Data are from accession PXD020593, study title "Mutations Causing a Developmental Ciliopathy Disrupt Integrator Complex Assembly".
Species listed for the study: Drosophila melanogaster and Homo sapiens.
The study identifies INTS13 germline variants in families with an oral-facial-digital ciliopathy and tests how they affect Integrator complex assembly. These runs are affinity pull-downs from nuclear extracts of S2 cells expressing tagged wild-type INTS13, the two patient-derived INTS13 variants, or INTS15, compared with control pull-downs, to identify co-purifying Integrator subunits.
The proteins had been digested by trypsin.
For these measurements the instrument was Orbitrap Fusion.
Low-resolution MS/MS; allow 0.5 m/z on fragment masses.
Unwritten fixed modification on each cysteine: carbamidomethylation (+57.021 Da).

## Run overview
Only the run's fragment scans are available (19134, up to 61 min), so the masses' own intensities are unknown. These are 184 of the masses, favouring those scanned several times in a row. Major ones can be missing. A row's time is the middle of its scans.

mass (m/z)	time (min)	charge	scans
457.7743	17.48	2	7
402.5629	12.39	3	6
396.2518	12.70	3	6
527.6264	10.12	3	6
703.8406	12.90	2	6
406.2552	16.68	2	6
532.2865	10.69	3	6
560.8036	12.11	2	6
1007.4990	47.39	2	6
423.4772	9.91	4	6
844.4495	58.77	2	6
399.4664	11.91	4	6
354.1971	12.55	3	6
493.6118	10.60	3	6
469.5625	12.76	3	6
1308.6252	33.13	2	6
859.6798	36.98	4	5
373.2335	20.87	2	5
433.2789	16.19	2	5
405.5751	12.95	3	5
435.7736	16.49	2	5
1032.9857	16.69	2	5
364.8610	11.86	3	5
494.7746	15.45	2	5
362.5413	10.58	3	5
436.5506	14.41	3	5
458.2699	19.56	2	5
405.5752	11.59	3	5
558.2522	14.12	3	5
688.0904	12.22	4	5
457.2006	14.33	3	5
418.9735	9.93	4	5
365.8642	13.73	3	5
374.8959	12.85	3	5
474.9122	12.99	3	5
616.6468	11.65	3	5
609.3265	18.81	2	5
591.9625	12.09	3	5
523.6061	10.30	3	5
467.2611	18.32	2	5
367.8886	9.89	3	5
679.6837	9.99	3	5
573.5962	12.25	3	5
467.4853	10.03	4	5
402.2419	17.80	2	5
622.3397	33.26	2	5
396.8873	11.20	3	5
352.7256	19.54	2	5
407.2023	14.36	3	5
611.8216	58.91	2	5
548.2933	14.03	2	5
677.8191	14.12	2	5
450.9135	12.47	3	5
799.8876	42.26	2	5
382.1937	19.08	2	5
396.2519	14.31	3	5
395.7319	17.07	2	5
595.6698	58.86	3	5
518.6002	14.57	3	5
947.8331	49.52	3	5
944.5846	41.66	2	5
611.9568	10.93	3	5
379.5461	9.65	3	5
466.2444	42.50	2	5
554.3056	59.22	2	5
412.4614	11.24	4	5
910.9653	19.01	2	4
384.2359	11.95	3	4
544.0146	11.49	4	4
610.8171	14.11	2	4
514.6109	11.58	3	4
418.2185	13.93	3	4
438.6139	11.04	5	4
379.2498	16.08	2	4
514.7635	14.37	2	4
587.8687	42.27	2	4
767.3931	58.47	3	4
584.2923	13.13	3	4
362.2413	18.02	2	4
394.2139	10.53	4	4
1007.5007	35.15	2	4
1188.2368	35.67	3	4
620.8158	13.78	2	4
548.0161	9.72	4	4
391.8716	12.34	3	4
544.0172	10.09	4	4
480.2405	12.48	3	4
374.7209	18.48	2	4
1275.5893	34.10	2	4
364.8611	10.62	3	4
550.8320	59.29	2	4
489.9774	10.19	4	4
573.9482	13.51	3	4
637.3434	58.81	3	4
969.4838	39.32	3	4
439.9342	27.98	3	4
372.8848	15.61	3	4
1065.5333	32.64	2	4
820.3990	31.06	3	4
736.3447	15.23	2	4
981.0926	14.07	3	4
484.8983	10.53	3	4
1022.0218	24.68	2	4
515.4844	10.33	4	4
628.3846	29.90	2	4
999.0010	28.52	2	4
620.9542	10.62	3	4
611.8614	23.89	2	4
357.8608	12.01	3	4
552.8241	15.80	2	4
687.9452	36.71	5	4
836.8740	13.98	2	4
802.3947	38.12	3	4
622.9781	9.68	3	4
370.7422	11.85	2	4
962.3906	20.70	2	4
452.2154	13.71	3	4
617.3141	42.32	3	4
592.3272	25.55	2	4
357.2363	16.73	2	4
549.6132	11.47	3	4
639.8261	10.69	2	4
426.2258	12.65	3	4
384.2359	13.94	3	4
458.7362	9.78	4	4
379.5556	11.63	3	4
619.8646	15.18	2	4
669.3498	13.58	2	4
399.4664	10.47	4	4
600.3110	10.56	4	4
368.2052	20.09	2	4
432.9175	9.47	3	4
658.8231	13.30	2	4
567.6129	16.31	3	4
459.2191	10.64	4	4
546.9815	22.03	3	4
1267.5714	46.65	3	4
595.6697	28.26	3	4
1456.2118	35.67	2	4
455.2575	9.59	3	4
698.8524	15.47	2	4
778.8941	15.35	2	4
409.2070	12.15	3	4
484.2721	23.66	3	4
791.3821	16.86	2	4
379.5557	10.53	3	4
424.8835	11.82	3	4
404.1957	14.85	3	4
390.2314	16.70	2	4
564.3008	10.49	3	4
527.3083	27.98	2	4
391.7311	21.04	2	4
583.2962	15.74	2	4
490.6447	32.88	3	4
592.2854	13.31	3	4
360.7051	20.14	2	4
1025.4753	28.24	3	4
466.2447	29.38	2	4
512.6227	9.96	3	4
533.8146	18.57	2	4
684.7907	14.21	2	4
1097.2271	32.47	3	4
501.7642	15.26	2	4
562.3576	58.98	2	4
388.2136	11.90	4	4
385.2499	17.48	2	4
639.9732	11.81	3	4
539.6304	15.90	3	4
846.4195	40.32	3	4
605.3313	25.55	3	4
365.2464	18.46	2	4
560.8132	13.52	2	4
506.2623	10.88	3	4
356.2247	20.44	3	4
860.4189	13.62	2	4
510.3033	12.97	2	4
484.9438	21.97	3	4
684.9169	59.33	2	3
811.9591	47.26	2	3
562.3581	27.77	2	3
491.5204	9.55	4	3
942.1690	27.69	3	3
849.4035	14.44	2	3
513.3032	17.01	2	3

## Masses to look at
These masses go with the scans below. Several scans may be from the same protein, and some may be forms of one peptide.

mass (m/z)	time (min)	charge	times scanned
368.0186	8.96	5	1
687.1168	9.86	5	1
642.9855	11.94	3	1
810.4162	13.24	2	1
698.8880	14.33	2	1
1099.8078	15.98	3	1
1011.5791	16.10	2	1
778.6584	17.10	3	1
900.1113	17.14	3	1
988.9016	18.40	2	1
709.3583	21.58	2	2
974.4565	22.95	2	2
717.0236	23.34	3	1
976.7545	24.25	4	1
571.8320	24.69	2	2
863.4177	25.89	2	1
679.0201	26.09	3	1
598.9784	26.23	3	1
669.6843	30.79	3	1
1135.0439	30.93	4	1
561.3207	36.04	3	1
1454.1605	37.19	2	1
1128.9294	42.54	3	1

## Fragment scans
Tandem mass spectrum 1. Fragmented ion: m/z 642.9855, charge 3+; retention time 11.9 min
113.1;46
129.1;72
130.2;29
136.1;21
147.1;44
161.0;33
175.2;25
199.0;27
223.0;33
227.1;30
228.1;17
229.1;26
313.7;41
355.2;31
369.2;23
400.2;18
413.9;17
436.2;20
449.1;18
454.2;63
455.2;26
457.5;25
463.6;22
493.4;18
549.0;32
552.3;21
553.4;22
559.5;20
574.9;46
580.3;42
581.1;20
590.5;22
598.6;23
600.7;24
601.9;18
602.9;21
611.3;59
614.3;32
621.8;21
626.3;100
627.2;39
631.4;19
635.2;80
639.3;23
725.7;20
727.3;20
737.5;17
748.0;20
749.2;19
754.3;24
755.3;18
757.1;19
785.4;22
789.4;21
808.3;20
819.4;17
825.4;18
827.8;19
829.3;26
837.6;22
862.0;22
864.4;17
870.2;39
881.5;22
Ions assigned: y1 (175.2), y3 (400.2), y5 (626.3), y5^2 (313.7), y6 (754.3), y7 (825.4), y8^2 (463.6), y11^2 (635.2), y15^2 (862.0), y5+i (627.2)
Candidate: GM(+15.99)PEKVPMDTAQPEKPR, 80%; alternatively GMPEKVPM(+15.99)DTAQPEKPR, 15%
Localization is not certain.

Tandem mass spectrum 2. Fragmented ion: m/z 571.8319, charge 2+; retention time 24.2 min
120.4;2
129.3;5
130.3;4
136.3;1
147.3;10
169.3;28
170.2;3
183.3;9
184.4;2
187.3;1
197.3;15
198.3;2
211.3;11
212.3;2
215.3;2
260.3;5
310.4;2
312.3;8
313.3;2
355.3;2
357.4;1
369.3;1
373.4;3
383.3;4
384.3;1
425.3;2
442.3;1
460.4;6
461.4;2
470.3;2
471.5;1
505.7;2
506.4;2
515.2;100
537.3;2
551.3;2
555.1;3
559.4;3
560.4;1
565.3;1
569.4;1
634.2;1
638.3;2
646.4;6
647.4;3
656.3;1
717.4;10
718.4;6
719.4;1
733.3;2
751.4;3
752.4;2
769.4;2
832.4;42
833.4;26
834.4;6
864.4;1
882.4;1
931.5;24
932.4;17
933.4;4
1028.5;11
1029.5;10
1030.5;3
Ions assigned: y1 (147.3), y2 (260.3), y6 (717.4), y8 (931.5), y9 (1028.5), y9^2 (515.2), b7-NH3 (769.4), y8+i (932.4)
Candidate: NPTIVNFPIK, 75%; alternatively another sequence or form, 25%

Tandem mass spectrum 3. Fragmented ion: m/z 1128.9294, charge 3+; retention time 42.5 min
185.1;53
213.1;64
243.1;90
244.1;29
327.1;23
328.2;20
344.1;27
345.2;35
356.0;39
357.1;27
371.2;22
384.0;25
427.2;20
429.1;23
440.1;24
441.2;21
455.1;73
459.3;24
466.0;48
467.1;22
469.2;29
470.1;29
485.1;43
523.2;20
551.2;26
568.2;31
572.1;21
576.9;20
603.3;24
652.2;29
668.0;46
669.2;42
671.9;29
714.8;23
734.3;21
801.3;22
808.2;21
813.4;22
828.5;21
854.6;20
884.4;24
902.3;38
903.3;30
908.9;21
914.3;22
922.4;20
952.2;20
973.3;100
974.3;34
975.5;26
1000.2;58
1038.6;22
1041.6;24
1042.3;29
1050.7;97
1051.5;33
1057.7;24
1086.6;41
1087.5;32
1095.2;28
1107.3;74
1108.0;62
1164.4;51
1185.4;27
Ions assigned: y3 (466.0), y5 (668.0), y7 (902.3), y8 (973.3), y9 (1086.6), y10 (1185.4), y16^2 (914.3), y18^2 (1000.2), y19^2 (1050.7), y20^2 (1107.3), b2 (213.1), b3 (327.1), b4 (455.1), b5 (568.2), b5-NH3 (551.2), a2 (185.1), a8 or y7-H2O (884.4), y8+i (974.3), y9+i (1087.5)
Candidate: VINQLEQSFLLTTAENELGVVIAYASDYRK, 90%

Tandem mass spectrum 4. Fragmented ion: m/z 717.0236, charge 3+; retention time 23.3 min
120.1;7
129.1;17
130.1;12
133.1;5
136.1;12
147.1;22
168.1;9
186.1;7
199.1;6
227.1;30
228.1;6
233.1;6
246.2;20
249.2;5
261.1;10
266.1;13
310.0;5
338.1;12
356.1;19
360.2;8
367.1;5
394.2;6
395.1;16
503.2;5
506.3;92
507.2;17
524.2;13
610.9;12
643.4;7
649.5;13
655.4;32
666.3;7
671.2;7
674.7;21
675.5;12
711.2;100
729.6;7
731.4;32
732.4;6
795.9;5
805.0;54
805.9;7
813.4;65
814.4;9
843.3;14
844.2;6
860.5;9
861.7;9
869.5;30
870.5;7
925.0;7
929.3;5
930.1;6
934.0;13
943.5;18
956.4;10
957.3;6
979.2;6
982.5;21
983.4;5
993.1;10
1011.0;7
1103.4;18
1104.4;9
Ions assigned: y1 (147.1), y2 (246.2), y4 (506.3), y10^2 (610.9), y12^2 (731.4), y13^2 (805.0), y14^2 (869.5), y15^2 (934.0), y16^2 (982.5), y16^3 (655.4), y17^2 (1011.0), b2 (186.1), b8 (929.3), y1-H2O (129.1), y13-H2O^2 (795.9), y14-H2O^2 (860.5), y15-H2O^2 (925.0), b2-H2O (168.1), b3-NH3 (266.1), b4-H2O (394.2), b4-NH3 (395.1), b5-NH3 (524.2), b6-NH3 (671.2), b14-H2O^2 (813.4), b16-H2O^2 (943.5), b17-H2O^2 (993.1), y11^2 or y17^3 (674.7), precursor-H2O^3 (711.2), imm. F (120.1), imm. Y (136.1), y4+i (507.2)
Candidate: QGPEEFIQSNIREDPYVK, 99%

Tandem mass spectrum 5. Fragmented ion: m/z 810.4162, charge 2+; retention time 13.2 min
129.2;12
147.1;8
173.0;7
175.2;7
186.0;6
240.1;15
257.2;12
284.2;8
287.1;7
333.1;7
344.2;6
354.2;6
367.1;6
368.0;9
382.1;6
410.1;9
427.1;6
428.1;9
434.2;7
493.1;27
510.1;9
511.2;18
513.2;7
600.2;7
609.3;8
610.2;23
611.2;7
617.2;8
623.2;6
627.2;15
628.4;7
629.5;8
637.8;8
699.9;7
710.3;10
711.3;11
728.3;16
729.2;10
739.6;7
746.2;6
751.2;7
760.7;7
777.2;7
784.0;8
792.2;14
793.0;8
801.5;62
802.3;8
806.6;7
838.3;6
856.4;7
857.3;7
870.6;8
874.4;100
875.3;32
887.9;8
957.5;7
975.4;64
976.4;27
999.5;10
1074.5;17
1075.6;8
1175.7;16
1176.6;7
Ions assigned: y1 (147.1), y3 (333.1), y4 (434.2), y9 (777.2), y10 (874.4), y11 (975.4), y12 (1074.5), y13 (1175.7), b2 (186.0), b3 (287.1), b4 (344.2), b8 (746.2), y10-H2O (856.4), y10-NH3 (857.3), b5-H2O (427.1), b5-NH3 (428.1), b7-H2O (627.2), b8-H2O (728.3), a7 (617.2), precursor-H2O^2 (801.5), y10+i (875.3), y11+i (976.4), y12+i (1075.6), y13+i (1176.6)
Candidate: QGTGTTVTPGGSAATSVK, 99%

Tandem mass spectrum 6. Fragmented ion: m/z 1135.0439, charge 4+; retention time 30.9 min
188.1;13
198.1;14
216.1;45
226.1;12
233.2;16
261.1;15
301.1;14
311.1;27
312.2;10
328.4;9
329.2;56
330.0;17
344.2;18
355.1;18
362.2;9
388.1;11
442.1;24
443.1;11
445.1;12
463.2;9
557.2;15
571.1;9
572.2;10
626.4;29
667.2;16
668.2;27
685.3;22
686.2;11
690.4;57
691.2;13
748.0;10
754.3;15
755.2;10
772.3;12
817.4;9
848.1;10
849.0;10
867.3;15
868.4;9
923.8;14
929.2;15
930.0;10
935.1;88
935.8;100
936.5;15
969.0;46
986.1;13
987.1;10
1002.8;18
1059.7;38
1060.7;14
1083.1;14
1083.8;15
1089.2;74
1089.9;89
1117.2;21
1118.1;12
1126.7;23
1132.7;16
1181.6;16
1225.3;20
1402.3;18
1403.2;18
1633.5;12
Ions assigned: y11^2 (626.4), y12^2 (690.4), y13^2 (748.0), y15^2 (848.1), y17^2 (986.1), y18^2 (1059.7), y19^2 (1117.2), y20^2 (1181.6), y21^2 (1225.3), y24^2 (1402.3), y24^3 (935.1), y25^3 (969.0), y28^3 (1089.2), b2 (216.1), b3 (329.2), b4 (442.1), b5 (557.2), b8 (772.3), b2-H2O (198.1), b3-H2O (311.1), b8-H2O (754.3), b9-H2O (867.3), a2 (188.1), a3 (301.1), b7-H2O or y6-H2O (667.2), b7-NH3 or y6-NH3 (668.2), y6 or b7 (685.3), y21^3 or b15^2 (817.4), y28^2 or b15 (1633.5), b9-H2O+i (868.4)
Candidate: NTLLDGASIEEEPYTTPQESEDFFESLDKPSREPTQLAPR, 90%

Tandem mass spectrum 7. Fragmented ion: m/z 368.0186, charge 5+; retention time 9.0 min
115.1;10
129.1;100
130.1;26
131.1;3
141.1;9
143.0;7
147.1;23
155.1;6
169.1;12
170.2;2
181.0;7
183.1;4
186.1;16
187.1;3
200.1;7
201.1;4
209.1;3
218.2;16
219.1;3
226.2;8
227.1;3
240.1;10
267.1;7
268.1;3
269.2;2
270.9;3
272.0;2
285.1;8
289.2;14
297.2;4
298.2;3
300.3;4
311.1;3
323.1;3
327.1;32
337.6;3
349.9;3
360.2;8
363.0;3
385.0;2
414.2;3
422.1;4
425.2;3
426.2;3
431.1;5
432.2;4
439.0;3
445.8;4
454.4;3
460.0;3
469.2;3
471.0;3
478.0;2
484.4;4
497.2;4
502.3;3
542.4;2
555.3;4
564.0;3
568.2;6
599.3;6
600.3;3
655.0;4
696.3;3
Ions assigned: y1 (147.1), y2 (218.2), y3 (289.2), y4 (360.2), y6 (502.3), b2 (186.1), b3 (285.1), b5 (542.4), y1-H2O (129.1), b2-NH3 (169.1)
Candidate: GKVEKPKAEAAKPAAAAAK, 99%

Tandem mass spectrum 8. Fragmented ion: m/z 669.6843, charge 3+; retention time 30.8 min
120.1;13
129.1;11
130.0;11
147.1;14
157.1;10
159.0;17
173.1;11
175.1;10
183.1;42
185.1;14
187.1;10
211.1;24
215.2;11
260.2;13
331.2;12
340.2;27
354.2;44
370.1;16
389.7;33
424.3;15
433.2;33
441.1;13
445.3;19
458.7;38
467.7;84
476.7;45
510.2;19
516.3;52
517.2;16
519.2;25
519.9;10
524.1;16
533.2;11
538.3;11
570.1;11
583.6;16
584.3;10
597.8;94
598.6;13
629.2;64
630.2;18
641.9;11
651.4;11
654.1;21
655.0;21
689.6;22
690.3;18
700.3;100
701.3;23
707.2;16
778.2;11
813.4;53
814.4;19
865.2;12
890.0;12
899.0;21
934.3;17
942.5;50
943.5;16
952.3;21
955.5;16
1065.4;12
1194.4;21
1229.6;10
Ions assigned: y1 (147.1), y2 (260.2), y3 (331.2), y4 (445.3), y5 (516.3), y6 (629.2), y7 (700.3), y8 (813.4), y9 (942.5), y12 (1229.6), y17^2 (899.0), y18^2 (955.5), b2 (211.1), b5 (570.1), b6 (707.2), b6^2 (354.2), b7 (778.2), b7^2 (389.7), b8 (865.2), b8^2 (433.2), b9 (952.3), b9^2 (476.7), b10 (1065.4), b10^2 (533.2), b11 (1194.4), b11^2 (597.8), b12^2 (654.1), b13^2 (689.6), y13-H2O^2 (641.9), y17-H2O^2 (890.0), b9-H2O (934.3), b9-H2O^2 (467.7), b10-H2O^2 (524.1), a2 (183.1), y5+i (517.2), y6+i (630.2), y7+i (701.3), y8+i (814.4), y9+i (943.5)
Candidate: PLEDDHASSIELAIANALK, 99%

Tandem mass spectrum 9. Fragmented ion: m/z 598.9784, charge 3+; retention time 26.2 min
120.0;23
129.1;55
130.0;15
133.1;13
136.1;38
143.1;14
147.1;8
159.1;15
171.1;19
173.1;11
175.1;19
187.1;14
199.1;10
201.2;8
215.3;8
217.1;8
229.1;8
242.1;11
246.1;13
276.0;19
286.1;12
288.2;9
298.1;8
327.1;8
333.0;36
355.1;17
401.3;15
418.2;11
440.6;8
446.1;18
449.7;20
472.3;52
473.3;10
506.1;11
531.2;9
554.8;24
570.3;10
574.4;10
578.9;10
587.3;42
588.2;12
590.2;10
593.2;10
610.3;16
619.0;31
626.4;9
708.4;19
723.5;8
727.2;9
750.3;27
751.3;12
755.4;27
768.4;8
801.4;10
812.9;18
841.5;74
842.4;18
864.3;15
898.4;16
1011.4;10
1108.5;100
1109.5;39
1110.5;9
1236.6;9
Ions assigned: y1 (175.1), y2 (288.2), y3 (401.3), y3^2 (201.2), y4 (472.3), y5 (587.3), y6 (750.3), y7 (864.3), y8 (1011.4), y8^2 (506.1), y9 (1108.5), y9^2 (554.8), y10 (1236.6), y10^2 (619.0), y12^2 (755.4), y13^2 (812.9), y14^2 (841.5), b2 (171.1), b3 (286.1), b4 (446.1), a2 (143.1), a5 (531.2), precursor-H2O^3 (593.2), imm. F (120.0), imm. Y (136.1), y4+i (473.3), y5+i (588.2), y6+i (751.3), y9+i (1109.5)
Candidate: LGDCIKPFNYDALIR, 99%

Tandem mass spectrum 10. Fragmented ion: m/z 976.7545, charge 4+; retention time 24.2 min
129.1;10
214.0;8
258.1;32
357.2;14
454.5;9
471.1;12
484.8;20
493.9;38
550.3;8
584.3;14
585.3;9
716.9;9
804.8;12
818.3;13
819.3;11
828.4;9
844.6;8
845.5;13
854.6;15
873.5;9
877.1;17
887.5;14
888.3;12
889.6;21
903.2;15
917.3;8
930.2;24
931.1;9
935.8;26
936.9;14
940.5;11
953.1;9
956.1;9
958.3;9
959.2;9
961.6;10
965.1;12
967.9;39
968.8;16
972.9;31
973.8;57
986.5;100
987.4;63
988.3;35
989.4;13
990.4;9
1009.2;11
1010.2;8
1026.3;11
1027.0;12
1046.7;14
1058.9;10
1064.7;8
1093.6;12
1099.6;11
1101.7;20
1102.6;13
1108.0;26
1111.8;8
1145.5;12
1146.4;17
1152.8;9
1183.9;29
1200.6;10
Ions assigned: y8 (818.3), y10 (986.5), y10^2 (493.9), y11 (1099.6), y11^2 (550.3), y12 (1200.6), y18^2 (940.5), y19^2 (1009.2), b3 (258.1), b4 (357.2), b5 (471.1), b6 (584.3), b8 (828.4), b27^3 (973.8), y10+i (987.4)
Candidate: SGIVNIEDSGDKCQVVSVHKPGFHLTIPATGDVVTAR, 90%

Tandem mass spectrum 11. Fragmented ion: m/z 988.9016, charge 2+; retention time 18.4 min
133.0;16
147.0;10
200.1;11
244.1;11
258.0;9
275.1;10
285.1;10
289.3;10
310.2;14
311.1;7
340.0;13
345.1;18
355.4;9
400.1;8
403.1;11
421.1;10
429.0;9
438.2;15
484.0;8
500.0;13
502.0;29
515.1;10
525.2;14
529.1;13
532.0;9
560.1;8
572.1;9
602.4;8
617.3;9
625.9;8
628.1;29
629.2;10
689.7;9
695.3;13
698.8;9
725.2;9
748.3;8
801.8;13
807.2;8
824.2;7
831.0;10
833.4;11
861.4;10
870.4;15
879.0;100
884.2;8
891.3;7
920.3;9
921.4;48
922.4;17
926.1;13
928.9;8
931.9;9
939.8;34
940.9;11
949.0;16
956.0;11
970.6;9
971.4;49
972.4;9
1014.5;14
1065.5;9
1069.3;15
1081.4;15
Ions assigned: y1 (147.0), y2 (310.2), y3 (438.2), y6 (695.3), y7 (824.2), y8 (921.4), y9 (1081.4), b4 (403.1), b5 (532.0), b5-NH3 (515.1), b6-NH3 (572.1), y8+i (922.4)
Candidate: GACNEGCFCPEGTVQYK, 99%

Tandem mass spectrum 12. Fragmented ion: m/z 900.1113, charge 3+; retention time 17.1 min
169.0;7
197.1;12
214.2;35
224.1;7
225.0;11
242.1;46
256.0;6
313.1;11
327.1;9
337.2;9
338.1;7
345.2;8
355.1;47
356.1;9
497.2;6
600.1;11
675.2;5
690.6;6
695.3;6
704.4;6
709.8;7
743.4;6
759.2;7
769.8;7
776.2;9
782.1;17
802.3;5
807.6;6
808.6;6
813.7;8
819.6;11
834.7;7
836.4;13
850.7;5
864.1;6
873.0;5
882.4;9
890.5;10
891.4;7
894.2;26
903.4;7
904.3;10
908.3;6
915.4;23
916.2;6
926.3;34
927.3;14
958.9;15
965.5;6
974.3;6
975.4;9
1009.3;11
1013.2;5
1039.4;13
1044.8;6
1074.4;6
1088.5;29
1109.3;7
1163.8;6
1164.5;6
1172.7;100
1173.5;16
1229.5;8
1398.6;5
Ions assigned: y5 (600.1), y9 (926.3), y10 (1039.4), y17^2 (915.4), y18^2 (958.9), y19^2 (1009.3), y20^2 (1044.8), y21^2 (1088.5), y23^2 (1172.7), y24^3 (819.6), b2 (242.1), b3 (355.1), y9-H2O (908.3), b2-H2O (224.1), b2-NH3 (225.0), a2 (214.2), a3 (327.1), y23^3 or b8 (782.1), y12-H2O or y24^2 (1229.5), precursor-H2O^3 (894.2), b3+i (356.1), y9+i (927.3)
Candidate: QLLPASATSPNQENAHLPGGDQSTHK, 90%

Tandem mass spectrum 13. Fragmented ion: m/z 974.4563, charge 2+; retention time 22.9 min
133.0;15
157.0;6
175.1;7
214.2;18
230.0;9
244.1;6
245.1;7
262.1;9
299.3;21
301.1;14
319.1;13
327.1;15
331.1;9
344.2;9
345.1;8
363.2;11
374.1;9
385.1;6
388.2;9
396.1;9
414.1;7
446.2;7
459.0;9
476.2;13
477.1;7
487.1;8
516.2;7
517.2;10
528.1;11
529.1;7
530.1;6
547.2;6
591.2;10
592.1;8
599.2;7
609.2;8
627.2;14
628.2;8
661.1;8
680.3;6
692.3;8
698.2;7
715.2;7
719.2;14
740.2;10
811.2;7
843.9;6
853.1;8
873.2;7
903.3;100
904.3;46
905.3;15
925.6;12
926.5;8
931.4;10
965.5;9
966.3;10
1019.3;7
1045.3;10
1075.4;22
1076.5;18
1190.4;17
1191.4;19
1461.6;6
Ions assigned: y1 (175.1), y2 (262.1), y3 (363.2), y4 (476.2), y5 (591.2), y6 (692.3), y8 (903.3), y10 (1075.4), y11 (1190.4), y14 (1461.6), y15^2 (811.2), b3 (214.2), b4 (327.1), b5 (487.1), b9 (873.2), b11 (1045.3), y2-H2O (244.1), y2-NH3 (245.1), b7-H2O (627.2), b8-H2O (740.2), a6 (516.2), precursor-H2O^2 (965.5), y8+i (904.3), y10+i (1076.5)
Candidate: VGGLCGTLDGDPNTDLTSR, 99%

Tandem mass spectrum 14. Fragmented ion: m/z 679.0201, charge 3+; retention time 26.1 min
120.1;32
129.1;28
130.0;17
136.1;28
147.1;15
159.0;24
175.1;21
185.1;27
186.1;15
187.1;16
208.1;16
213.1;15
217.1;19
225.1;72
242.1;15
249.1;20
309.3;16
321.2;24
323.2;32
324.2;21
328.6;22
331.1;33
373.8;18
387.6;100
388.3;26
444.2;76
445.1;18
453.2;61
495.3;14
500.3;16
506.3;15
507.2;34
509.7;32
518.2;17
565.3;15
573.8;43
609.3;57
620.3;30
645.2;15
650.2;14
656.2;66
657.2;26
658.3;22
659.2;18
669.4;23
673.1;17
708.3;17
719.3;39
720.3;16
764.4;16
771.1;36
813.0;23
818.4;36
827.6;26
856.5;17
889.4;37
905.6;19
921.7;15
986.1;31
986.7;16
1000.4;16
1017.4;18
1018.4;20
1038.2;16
Ions assigned: y1 (147.1), y3 (321.2), y4 (507.2), y5 (620.3), y6 (719.3), y7 (818.4), y8 (889.4), y9 (1017.4), y13^2 (764.4), y14^2 (813.0), y15^2 (856.5), b2 (225.1), b6 (645.2), b6^2 (323.2), b7^2 (387.6), b8^2 (453.2), b9 (1018.4), b10^2 (573.8), b11^2 (609.3), b13^2 (708.3), y1-H2O (129.1), b9-H2O (1000.4), b9^2 or y9^2 (509.7), precursor-H2O^3 (673.1), imm. W (159.0), y6+i (720.3)
Candidate: SHVSPHEMLQAVVLWSSK, 99%

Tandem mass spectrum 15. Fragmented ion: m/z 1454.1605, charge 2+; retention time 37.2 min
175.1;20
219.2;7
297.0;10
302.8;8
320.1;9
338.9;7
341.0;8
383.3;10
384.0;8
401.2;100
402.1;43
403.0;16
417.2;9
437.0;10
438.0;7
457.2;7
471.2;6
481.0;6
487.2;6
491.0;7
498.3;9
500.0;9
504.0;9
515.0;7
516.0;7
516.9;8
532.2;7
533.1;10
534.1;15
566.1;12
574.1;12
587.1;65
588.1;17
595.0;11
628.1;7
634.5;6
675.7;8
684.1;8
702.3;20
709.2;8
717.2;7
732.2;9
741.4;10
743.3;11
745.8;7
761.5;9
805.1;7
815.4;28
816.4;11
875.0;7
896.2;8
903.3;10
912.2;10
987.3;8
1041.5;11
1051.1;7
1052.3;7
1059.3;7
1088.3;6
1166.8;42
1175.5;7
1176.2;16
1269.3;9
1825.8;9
Ions assigned: y1 (175.1), y3 (401.2), y4 (500.0), y5 (587.1), y6 (702.3), y7 (815.4), y9 (987.3), y10 (1088.3), y11 (1175.5), b5 (533.1), y3-H2O (383.3), b4-NH3 (417.2), b5-H2O (515.0), b5-NH3 (516.0), b6-H2O (628.1), b7-NH3 (743.3), b8-NH3 (903.3), a7 (732.2), y5+i (588.1), y7+i (816.4)
Candidate: MNMGVLNCYVNFAAFSTGDLDSVPER, 90%

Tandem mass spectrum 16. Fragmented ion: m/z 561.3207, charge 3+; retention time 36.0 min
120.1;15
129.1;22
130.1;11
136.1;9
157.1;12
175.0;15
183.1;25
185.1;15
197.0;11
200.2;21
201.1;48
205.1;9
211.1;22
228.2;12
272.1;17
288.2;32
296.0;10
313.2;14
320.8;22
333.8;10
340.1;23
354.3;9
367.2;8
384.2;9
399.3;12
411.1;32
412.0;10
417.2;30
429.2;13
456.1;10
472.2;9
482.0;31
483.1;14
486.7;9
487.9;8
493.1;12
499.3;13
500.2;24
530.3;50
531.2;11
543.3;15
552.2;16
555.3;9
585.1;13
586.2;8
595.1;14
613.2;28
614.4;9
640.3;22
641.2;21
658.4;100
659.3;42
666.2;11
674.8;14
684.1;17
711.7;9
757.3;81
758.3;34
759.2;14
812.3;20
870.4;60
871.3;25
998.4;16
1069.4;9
Ions assigned: y1 (175.0), y2 (288.2), y3 (417.2), y4 (530.3), y5 (658.4), y6 (757.3), y7 (870.4), y8 (998.4), b4 (429.2), b5 (500.2), b6 (613.2), b8 (812.3), y1-H2O (157.1), y5-H2O (640.3), b2-H2O (211.1), b3-H2O (340.1), b4-H2O (411.1), b7-H2O (666.2), b7-H2O^2 (333.8), a2 (201.1), a5 (472.2), precursor-H2O^3 (555.3), b4-H2O+i (412.0), y4+i (531.2), b6+i (614.4), y5+i (659.3), y6+i (758.3), y7+i (871.3)
Candidate: EVEAALAQLVQLELR, 99%

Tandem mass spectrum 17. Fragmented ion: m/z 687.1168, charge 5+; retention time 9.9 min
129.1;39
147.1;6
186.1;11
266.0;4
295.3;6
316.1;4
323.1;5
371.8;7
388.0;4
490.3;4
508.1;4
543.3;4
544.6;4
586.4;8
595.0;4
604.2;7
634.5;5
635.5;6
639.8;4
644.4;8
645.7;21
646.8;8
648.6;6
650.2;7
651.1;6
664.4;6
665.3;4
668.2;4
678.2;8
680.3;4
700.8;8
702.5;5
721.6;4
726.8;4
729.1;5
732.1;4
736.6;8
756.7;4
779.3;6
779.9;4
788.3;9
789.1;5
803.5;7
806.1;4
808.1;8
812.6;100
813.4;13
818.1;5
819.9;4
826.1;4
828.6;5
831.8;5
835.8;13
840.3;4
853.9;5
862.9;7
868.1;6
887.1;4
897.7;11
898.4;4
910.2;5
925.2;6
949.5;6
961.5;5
Ions assigned: nothing assigned
Candidate: unassigned

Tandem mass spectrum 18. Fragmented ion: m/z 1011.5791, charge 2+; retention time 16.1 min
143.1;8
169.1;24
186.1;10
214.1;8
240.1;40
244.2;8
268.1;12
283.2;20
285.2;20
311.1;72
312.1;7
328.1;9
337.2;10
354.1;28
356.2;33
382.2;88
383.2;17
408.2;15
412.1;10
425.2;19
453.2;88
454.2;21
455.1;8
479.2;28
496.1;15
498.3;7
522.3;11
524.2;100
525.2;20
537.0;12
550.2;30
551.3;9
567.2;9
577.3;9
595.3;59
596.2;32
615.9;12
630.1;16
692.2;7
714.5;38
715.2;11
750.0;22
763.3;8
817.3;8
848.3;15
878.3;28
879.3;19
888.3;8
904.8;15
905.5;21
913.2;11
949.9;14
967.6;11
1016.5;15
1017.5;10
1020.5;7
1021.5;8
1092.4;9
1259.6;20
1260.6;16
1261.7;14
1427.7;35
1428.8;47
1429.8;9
Ions assigned: y2 (244.2), y4 (412.1), y9 (878.3), y11 (1020.5), y14 (1259.6), y16 (1427.7), y16^2 (714.5), y17^2 (750.0), b2 (143.1), b3 (214.1), b4 (311.1), b5 (382.2), b6 (453.2), b7 (524.2), b8 (595.3), b9 (692.2), b10 (763.3), y5-H2O (522.3), b8-H2O (577.3), a3 (186.1), a5 (354.1), a6 (425.2), a8 (567.2), b5+i (383.2), b6+i (454.2), b7+i (525.2), y9+i (879.3), y14+i (1260.6)
Candidate: AAAPAAAAPAPAAAAPAVAKPAPK, 99%

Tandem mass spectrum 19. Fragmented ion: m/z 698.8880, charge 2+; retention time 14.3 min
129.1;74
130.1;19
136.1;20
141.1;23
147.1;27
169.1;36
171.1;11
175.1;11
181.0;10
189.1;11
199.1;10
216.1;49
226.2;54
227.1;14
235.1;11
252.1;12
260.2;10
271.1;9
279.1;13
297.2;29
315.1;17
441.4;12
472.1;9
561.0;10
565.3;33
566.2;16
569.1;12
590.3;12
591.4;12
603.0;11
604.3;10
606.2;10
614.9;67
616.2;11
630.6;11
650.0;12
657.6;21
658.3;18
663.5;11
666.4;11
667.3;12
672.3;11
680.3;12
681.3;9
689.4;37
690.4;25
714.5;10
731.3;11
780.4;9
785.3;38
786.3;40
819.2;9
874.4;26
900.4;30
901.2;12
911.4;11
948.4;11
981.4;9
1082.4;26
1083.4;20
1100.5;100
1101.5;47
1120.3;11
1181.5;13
Ions assigned: y1 (147.1), y2 (260.2), y8 (874.4), y10 (1100.5), y11^2 (614.9), y12^2 (663.5), b2 (169.1), b3 (297.2), y1-H2O (129.1), b3-H2O (279.1), b7-H2O (731.3), a2 (141.1), y10+i (1101.5)
Candidate: APKPEPESSLTLK, 99%

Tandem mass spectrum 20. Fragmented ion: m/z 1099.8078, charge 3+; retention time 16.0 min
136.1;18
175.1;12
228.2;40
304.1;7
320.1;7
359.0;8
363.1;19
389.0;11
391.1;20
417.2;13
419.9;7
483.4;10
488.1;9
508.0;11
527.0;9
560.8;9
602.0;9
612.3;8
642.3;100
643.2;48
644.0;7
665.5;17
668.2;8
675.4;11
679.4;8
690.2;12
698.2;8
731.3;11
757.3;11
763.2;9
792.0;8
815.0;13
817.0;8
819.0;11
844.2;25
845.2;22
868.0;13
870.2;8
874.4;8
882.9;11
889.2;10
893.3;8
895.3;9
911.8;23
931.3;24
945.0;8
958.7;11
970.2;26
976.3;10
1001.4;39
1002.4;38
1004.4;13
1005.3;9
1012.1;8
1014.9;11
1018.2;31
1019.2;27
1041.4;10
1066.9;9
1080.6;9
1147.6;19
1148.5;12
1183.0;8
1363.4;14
Ions assigned: nothing assigned
Candidate: not identified

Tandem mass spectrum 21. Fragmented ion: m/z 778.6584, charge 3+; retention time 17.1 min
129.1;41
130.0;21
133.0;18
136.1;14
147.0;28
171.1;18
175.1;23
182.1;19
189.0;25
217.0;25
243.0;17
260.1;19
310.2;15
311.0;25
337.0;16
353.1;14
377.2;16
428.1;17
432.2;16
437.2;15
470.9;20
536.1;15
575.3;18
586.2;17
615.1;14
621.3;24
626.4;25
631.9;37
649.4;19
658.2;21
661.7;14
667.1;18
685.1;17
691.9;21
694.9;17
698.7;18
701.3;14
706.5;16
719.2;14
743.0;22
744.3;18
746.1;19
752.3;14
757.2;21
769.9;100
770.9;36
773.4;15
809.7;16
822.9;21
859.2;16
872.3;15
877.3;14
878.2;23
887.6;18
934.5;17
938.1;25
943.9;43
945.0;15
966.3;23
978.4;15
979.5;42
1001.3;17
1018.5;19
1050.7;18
Ions assigned: y1 (147.0), y2 (260.1), y10^2 (621.3), y12^2 (743.0), y13^2 (822.9), y15^2 (943.9), y16^2 (979.5), b2 (217.0), b3 (377.2), b12^2 (746.1), b15^2 (938.1), y1-H2O (129.1), a2 or b3^2 (189.0), imm. Y (136.1)
Candidate: SECANQCENTCHYYGSILK, 99%

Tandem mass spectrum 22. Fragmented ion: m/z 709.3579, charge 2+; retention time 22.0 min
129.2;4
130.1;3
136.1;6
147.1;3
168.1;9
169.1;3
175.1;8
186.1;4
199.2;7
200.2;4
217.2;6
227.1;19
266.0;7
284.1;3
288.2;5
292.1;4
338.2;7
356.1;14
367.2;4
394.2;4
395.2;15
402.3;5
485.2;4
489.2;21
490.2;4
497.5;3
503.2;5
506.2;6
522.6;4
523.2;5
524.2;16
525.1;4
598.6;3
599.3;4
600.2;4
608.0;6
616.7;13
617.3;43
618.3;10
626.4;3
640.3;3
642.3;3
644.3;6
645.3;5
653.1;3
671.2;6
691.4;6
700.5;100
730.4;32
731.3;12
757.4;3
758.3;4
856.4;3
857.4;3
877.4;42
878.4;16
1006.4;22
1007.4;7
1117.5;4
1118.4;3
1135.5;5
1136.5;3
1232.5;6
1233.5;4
Ions assigned: y1 (175.1), y2 (288.2), y3 (402.3), y4 (489.2), y5 (617.3), y6 (730.4), y7 (877.4), y8 (1006.4), y9 (1135.5), y10 (1232.5), y10^2 (616.7), b2 (186.1), y5-H2O (599.3), y9-H2O (1117.5), b2-H2O (168.1), b3-NH3 (266.0), b4-H2O (394.2), b4-NH3 (395.2), b5-H2O (523.2), b5-NH3 (524.2), b6-NH3 (671.2), precursor-H2O^2 (700.5), y4+i (490.2), b5-NH3+i (525.1), y5+i (618.3), y6+i (731.3), y7+i (878.4), y8+i (1007.4), y9+i (1136.5), y10+i (1233.5)
Candidate: QGPEEFIQSNIR, 99%

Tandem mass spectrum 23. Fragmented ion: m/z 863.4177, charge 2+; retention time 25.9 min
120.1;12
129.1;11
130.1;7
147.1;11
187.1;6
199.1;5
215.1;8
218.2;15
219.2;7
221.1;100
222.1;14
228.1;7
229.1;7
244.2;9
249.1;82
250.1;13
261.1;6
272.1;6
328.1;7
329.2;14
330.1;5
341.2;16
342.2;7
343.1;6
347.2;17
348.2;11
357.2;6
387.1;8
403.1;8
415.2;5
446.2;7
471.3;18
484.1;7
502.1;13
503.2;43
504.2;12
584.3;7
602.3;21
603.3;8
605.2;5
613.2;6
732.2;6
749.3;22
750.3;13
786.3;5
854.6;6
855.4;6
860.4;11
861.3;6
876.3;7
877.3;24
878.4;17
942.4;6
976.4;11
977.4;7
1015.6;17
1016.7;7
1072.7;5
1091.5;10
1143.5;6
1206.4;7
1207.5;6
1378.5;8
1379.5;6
Ions assigned: y1 (147.1), y2 (218.2), y3 (347.2), y4 (446.2), y5 (503.2), y6 (602.3), y7 (749.3), y8 (877.3), y9 (976.4), y10 (1091.5), y13 (1378.5), b2 (249.1), b3 (348.2), y1-H2O (129.1), y3-H2O (329.2), y6-H2O (584.3), y8-NH3 (860.4), b4-H2O (387.1), b5-H2O (502.1), b7-H2O (732.2), a2 (221.1), precursor-H2O^2 (854.6), imm. F (120.1), y5+i (504.2), y6+i (603.3), y8-NH3+i (861.3), y8+i (878.4)
Candidate: TFVGDDDVQFVGVEAK, 99%

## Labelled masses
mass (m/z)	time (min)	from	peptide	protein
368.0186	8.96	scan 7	GKVEKPKAEAAKPAAAAAK	RpL22
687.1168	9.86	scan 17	not assigned	-
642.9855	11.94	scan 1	GM(+15.99)PEKVPMDTAQPEKPR (site uncertain)	Nelf-E
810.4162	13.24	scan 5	QGTGTTVTPGGSAATSVK	mip120
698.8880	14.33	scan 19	APKPEPESSLTLK	Nelf-E
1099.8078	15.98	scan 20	not assigned	-
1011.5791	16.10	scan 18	AAAPAAAAPAPAAAAPAVAKPAPK	RpL22
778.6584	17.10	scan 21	SECANQCENTCHYYGSILK	Hml
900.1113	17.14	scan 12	QLLPASATSPNQENAHLPGGDQSTHK	su(sable)
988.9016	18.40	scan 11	GACNEGCFCPEGTVQYK	Hml
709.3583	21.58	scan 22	QGPEEFIQSNIR	Mtr3
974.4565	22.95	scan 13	VGGLCGTLDGDPNTDLTSR	Hml
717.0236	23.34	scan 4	QGPEEFIQSNIREDPYVK	Mtr3
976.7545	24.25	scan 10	SGIVNIEDSGDKCQVVSVHKPGFHLTIPATGDVVTAR	Csl4
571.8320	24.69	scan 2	NPTIVNFPIK (uncertain)	Usp39, if the peptide is right
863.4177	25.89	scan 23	TFVGDDDVQFVGVEAK	su(sable)
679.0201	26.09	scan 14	SHVSPHEMLQAVVLWSSK	Usp39
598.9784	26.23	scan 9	LGDCIKPFNYDALIR	Hml
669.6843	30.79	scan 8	PLEDDHASSIELAIANALK	su(sable)
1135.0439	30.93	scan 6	NTLLDGASIEEEPYTTPQESEDFFESLDKPSREPTQLAPR	Mtr3
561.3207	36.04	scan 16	EVEAALAQLVQLELR	AIMP1
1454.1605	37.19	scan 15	MNMGVLNCYVNFAAFSTGDLDSVPER	Mtr3
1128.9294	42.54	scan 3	VINQLEQSFLLTTAENELGVVIAYASDYRK	Csl4

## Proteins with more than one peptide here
- Scans 1 and 19: 2 peptides of Negative elongation factor E (Nelf-E, P92204). These scans cover residues 36-48 and 147-163 of its 280 residues.
- Scans 3 and 10: 2 peptides of Csl4 (Csl4, Q9VKJ4). These scans cover residues 42-78 and 136-165 of its 204 residues.
- Scans 4, 6, 15 and 22: 4 peptides of FI01414p (Mtr3, Q9VW53). These scans cover residues 9-48, 91-116 and 307-324 of its 326 residues.
- Scans 7 and 18: 2 peptides of Large ribosomal subunit protein eL22 (RpL22, P50887). These scans cover residues 33-51 and 138-161 of its 299 residues.
- Scans 8, 12 and 23: 3 peptides of Protein suppressor of sable (su(sable), P22293). These scans cover residues 41-56, 89-107 and 713-738 of its 1325 residues.
- Scans 9, 11, 13 and 21: 4 peptides of Hemolectin (Hml, Q9U5D0). These scans cover residues 615-633, 693-707, 786-802 and 1945-1963 of its 3843 residues.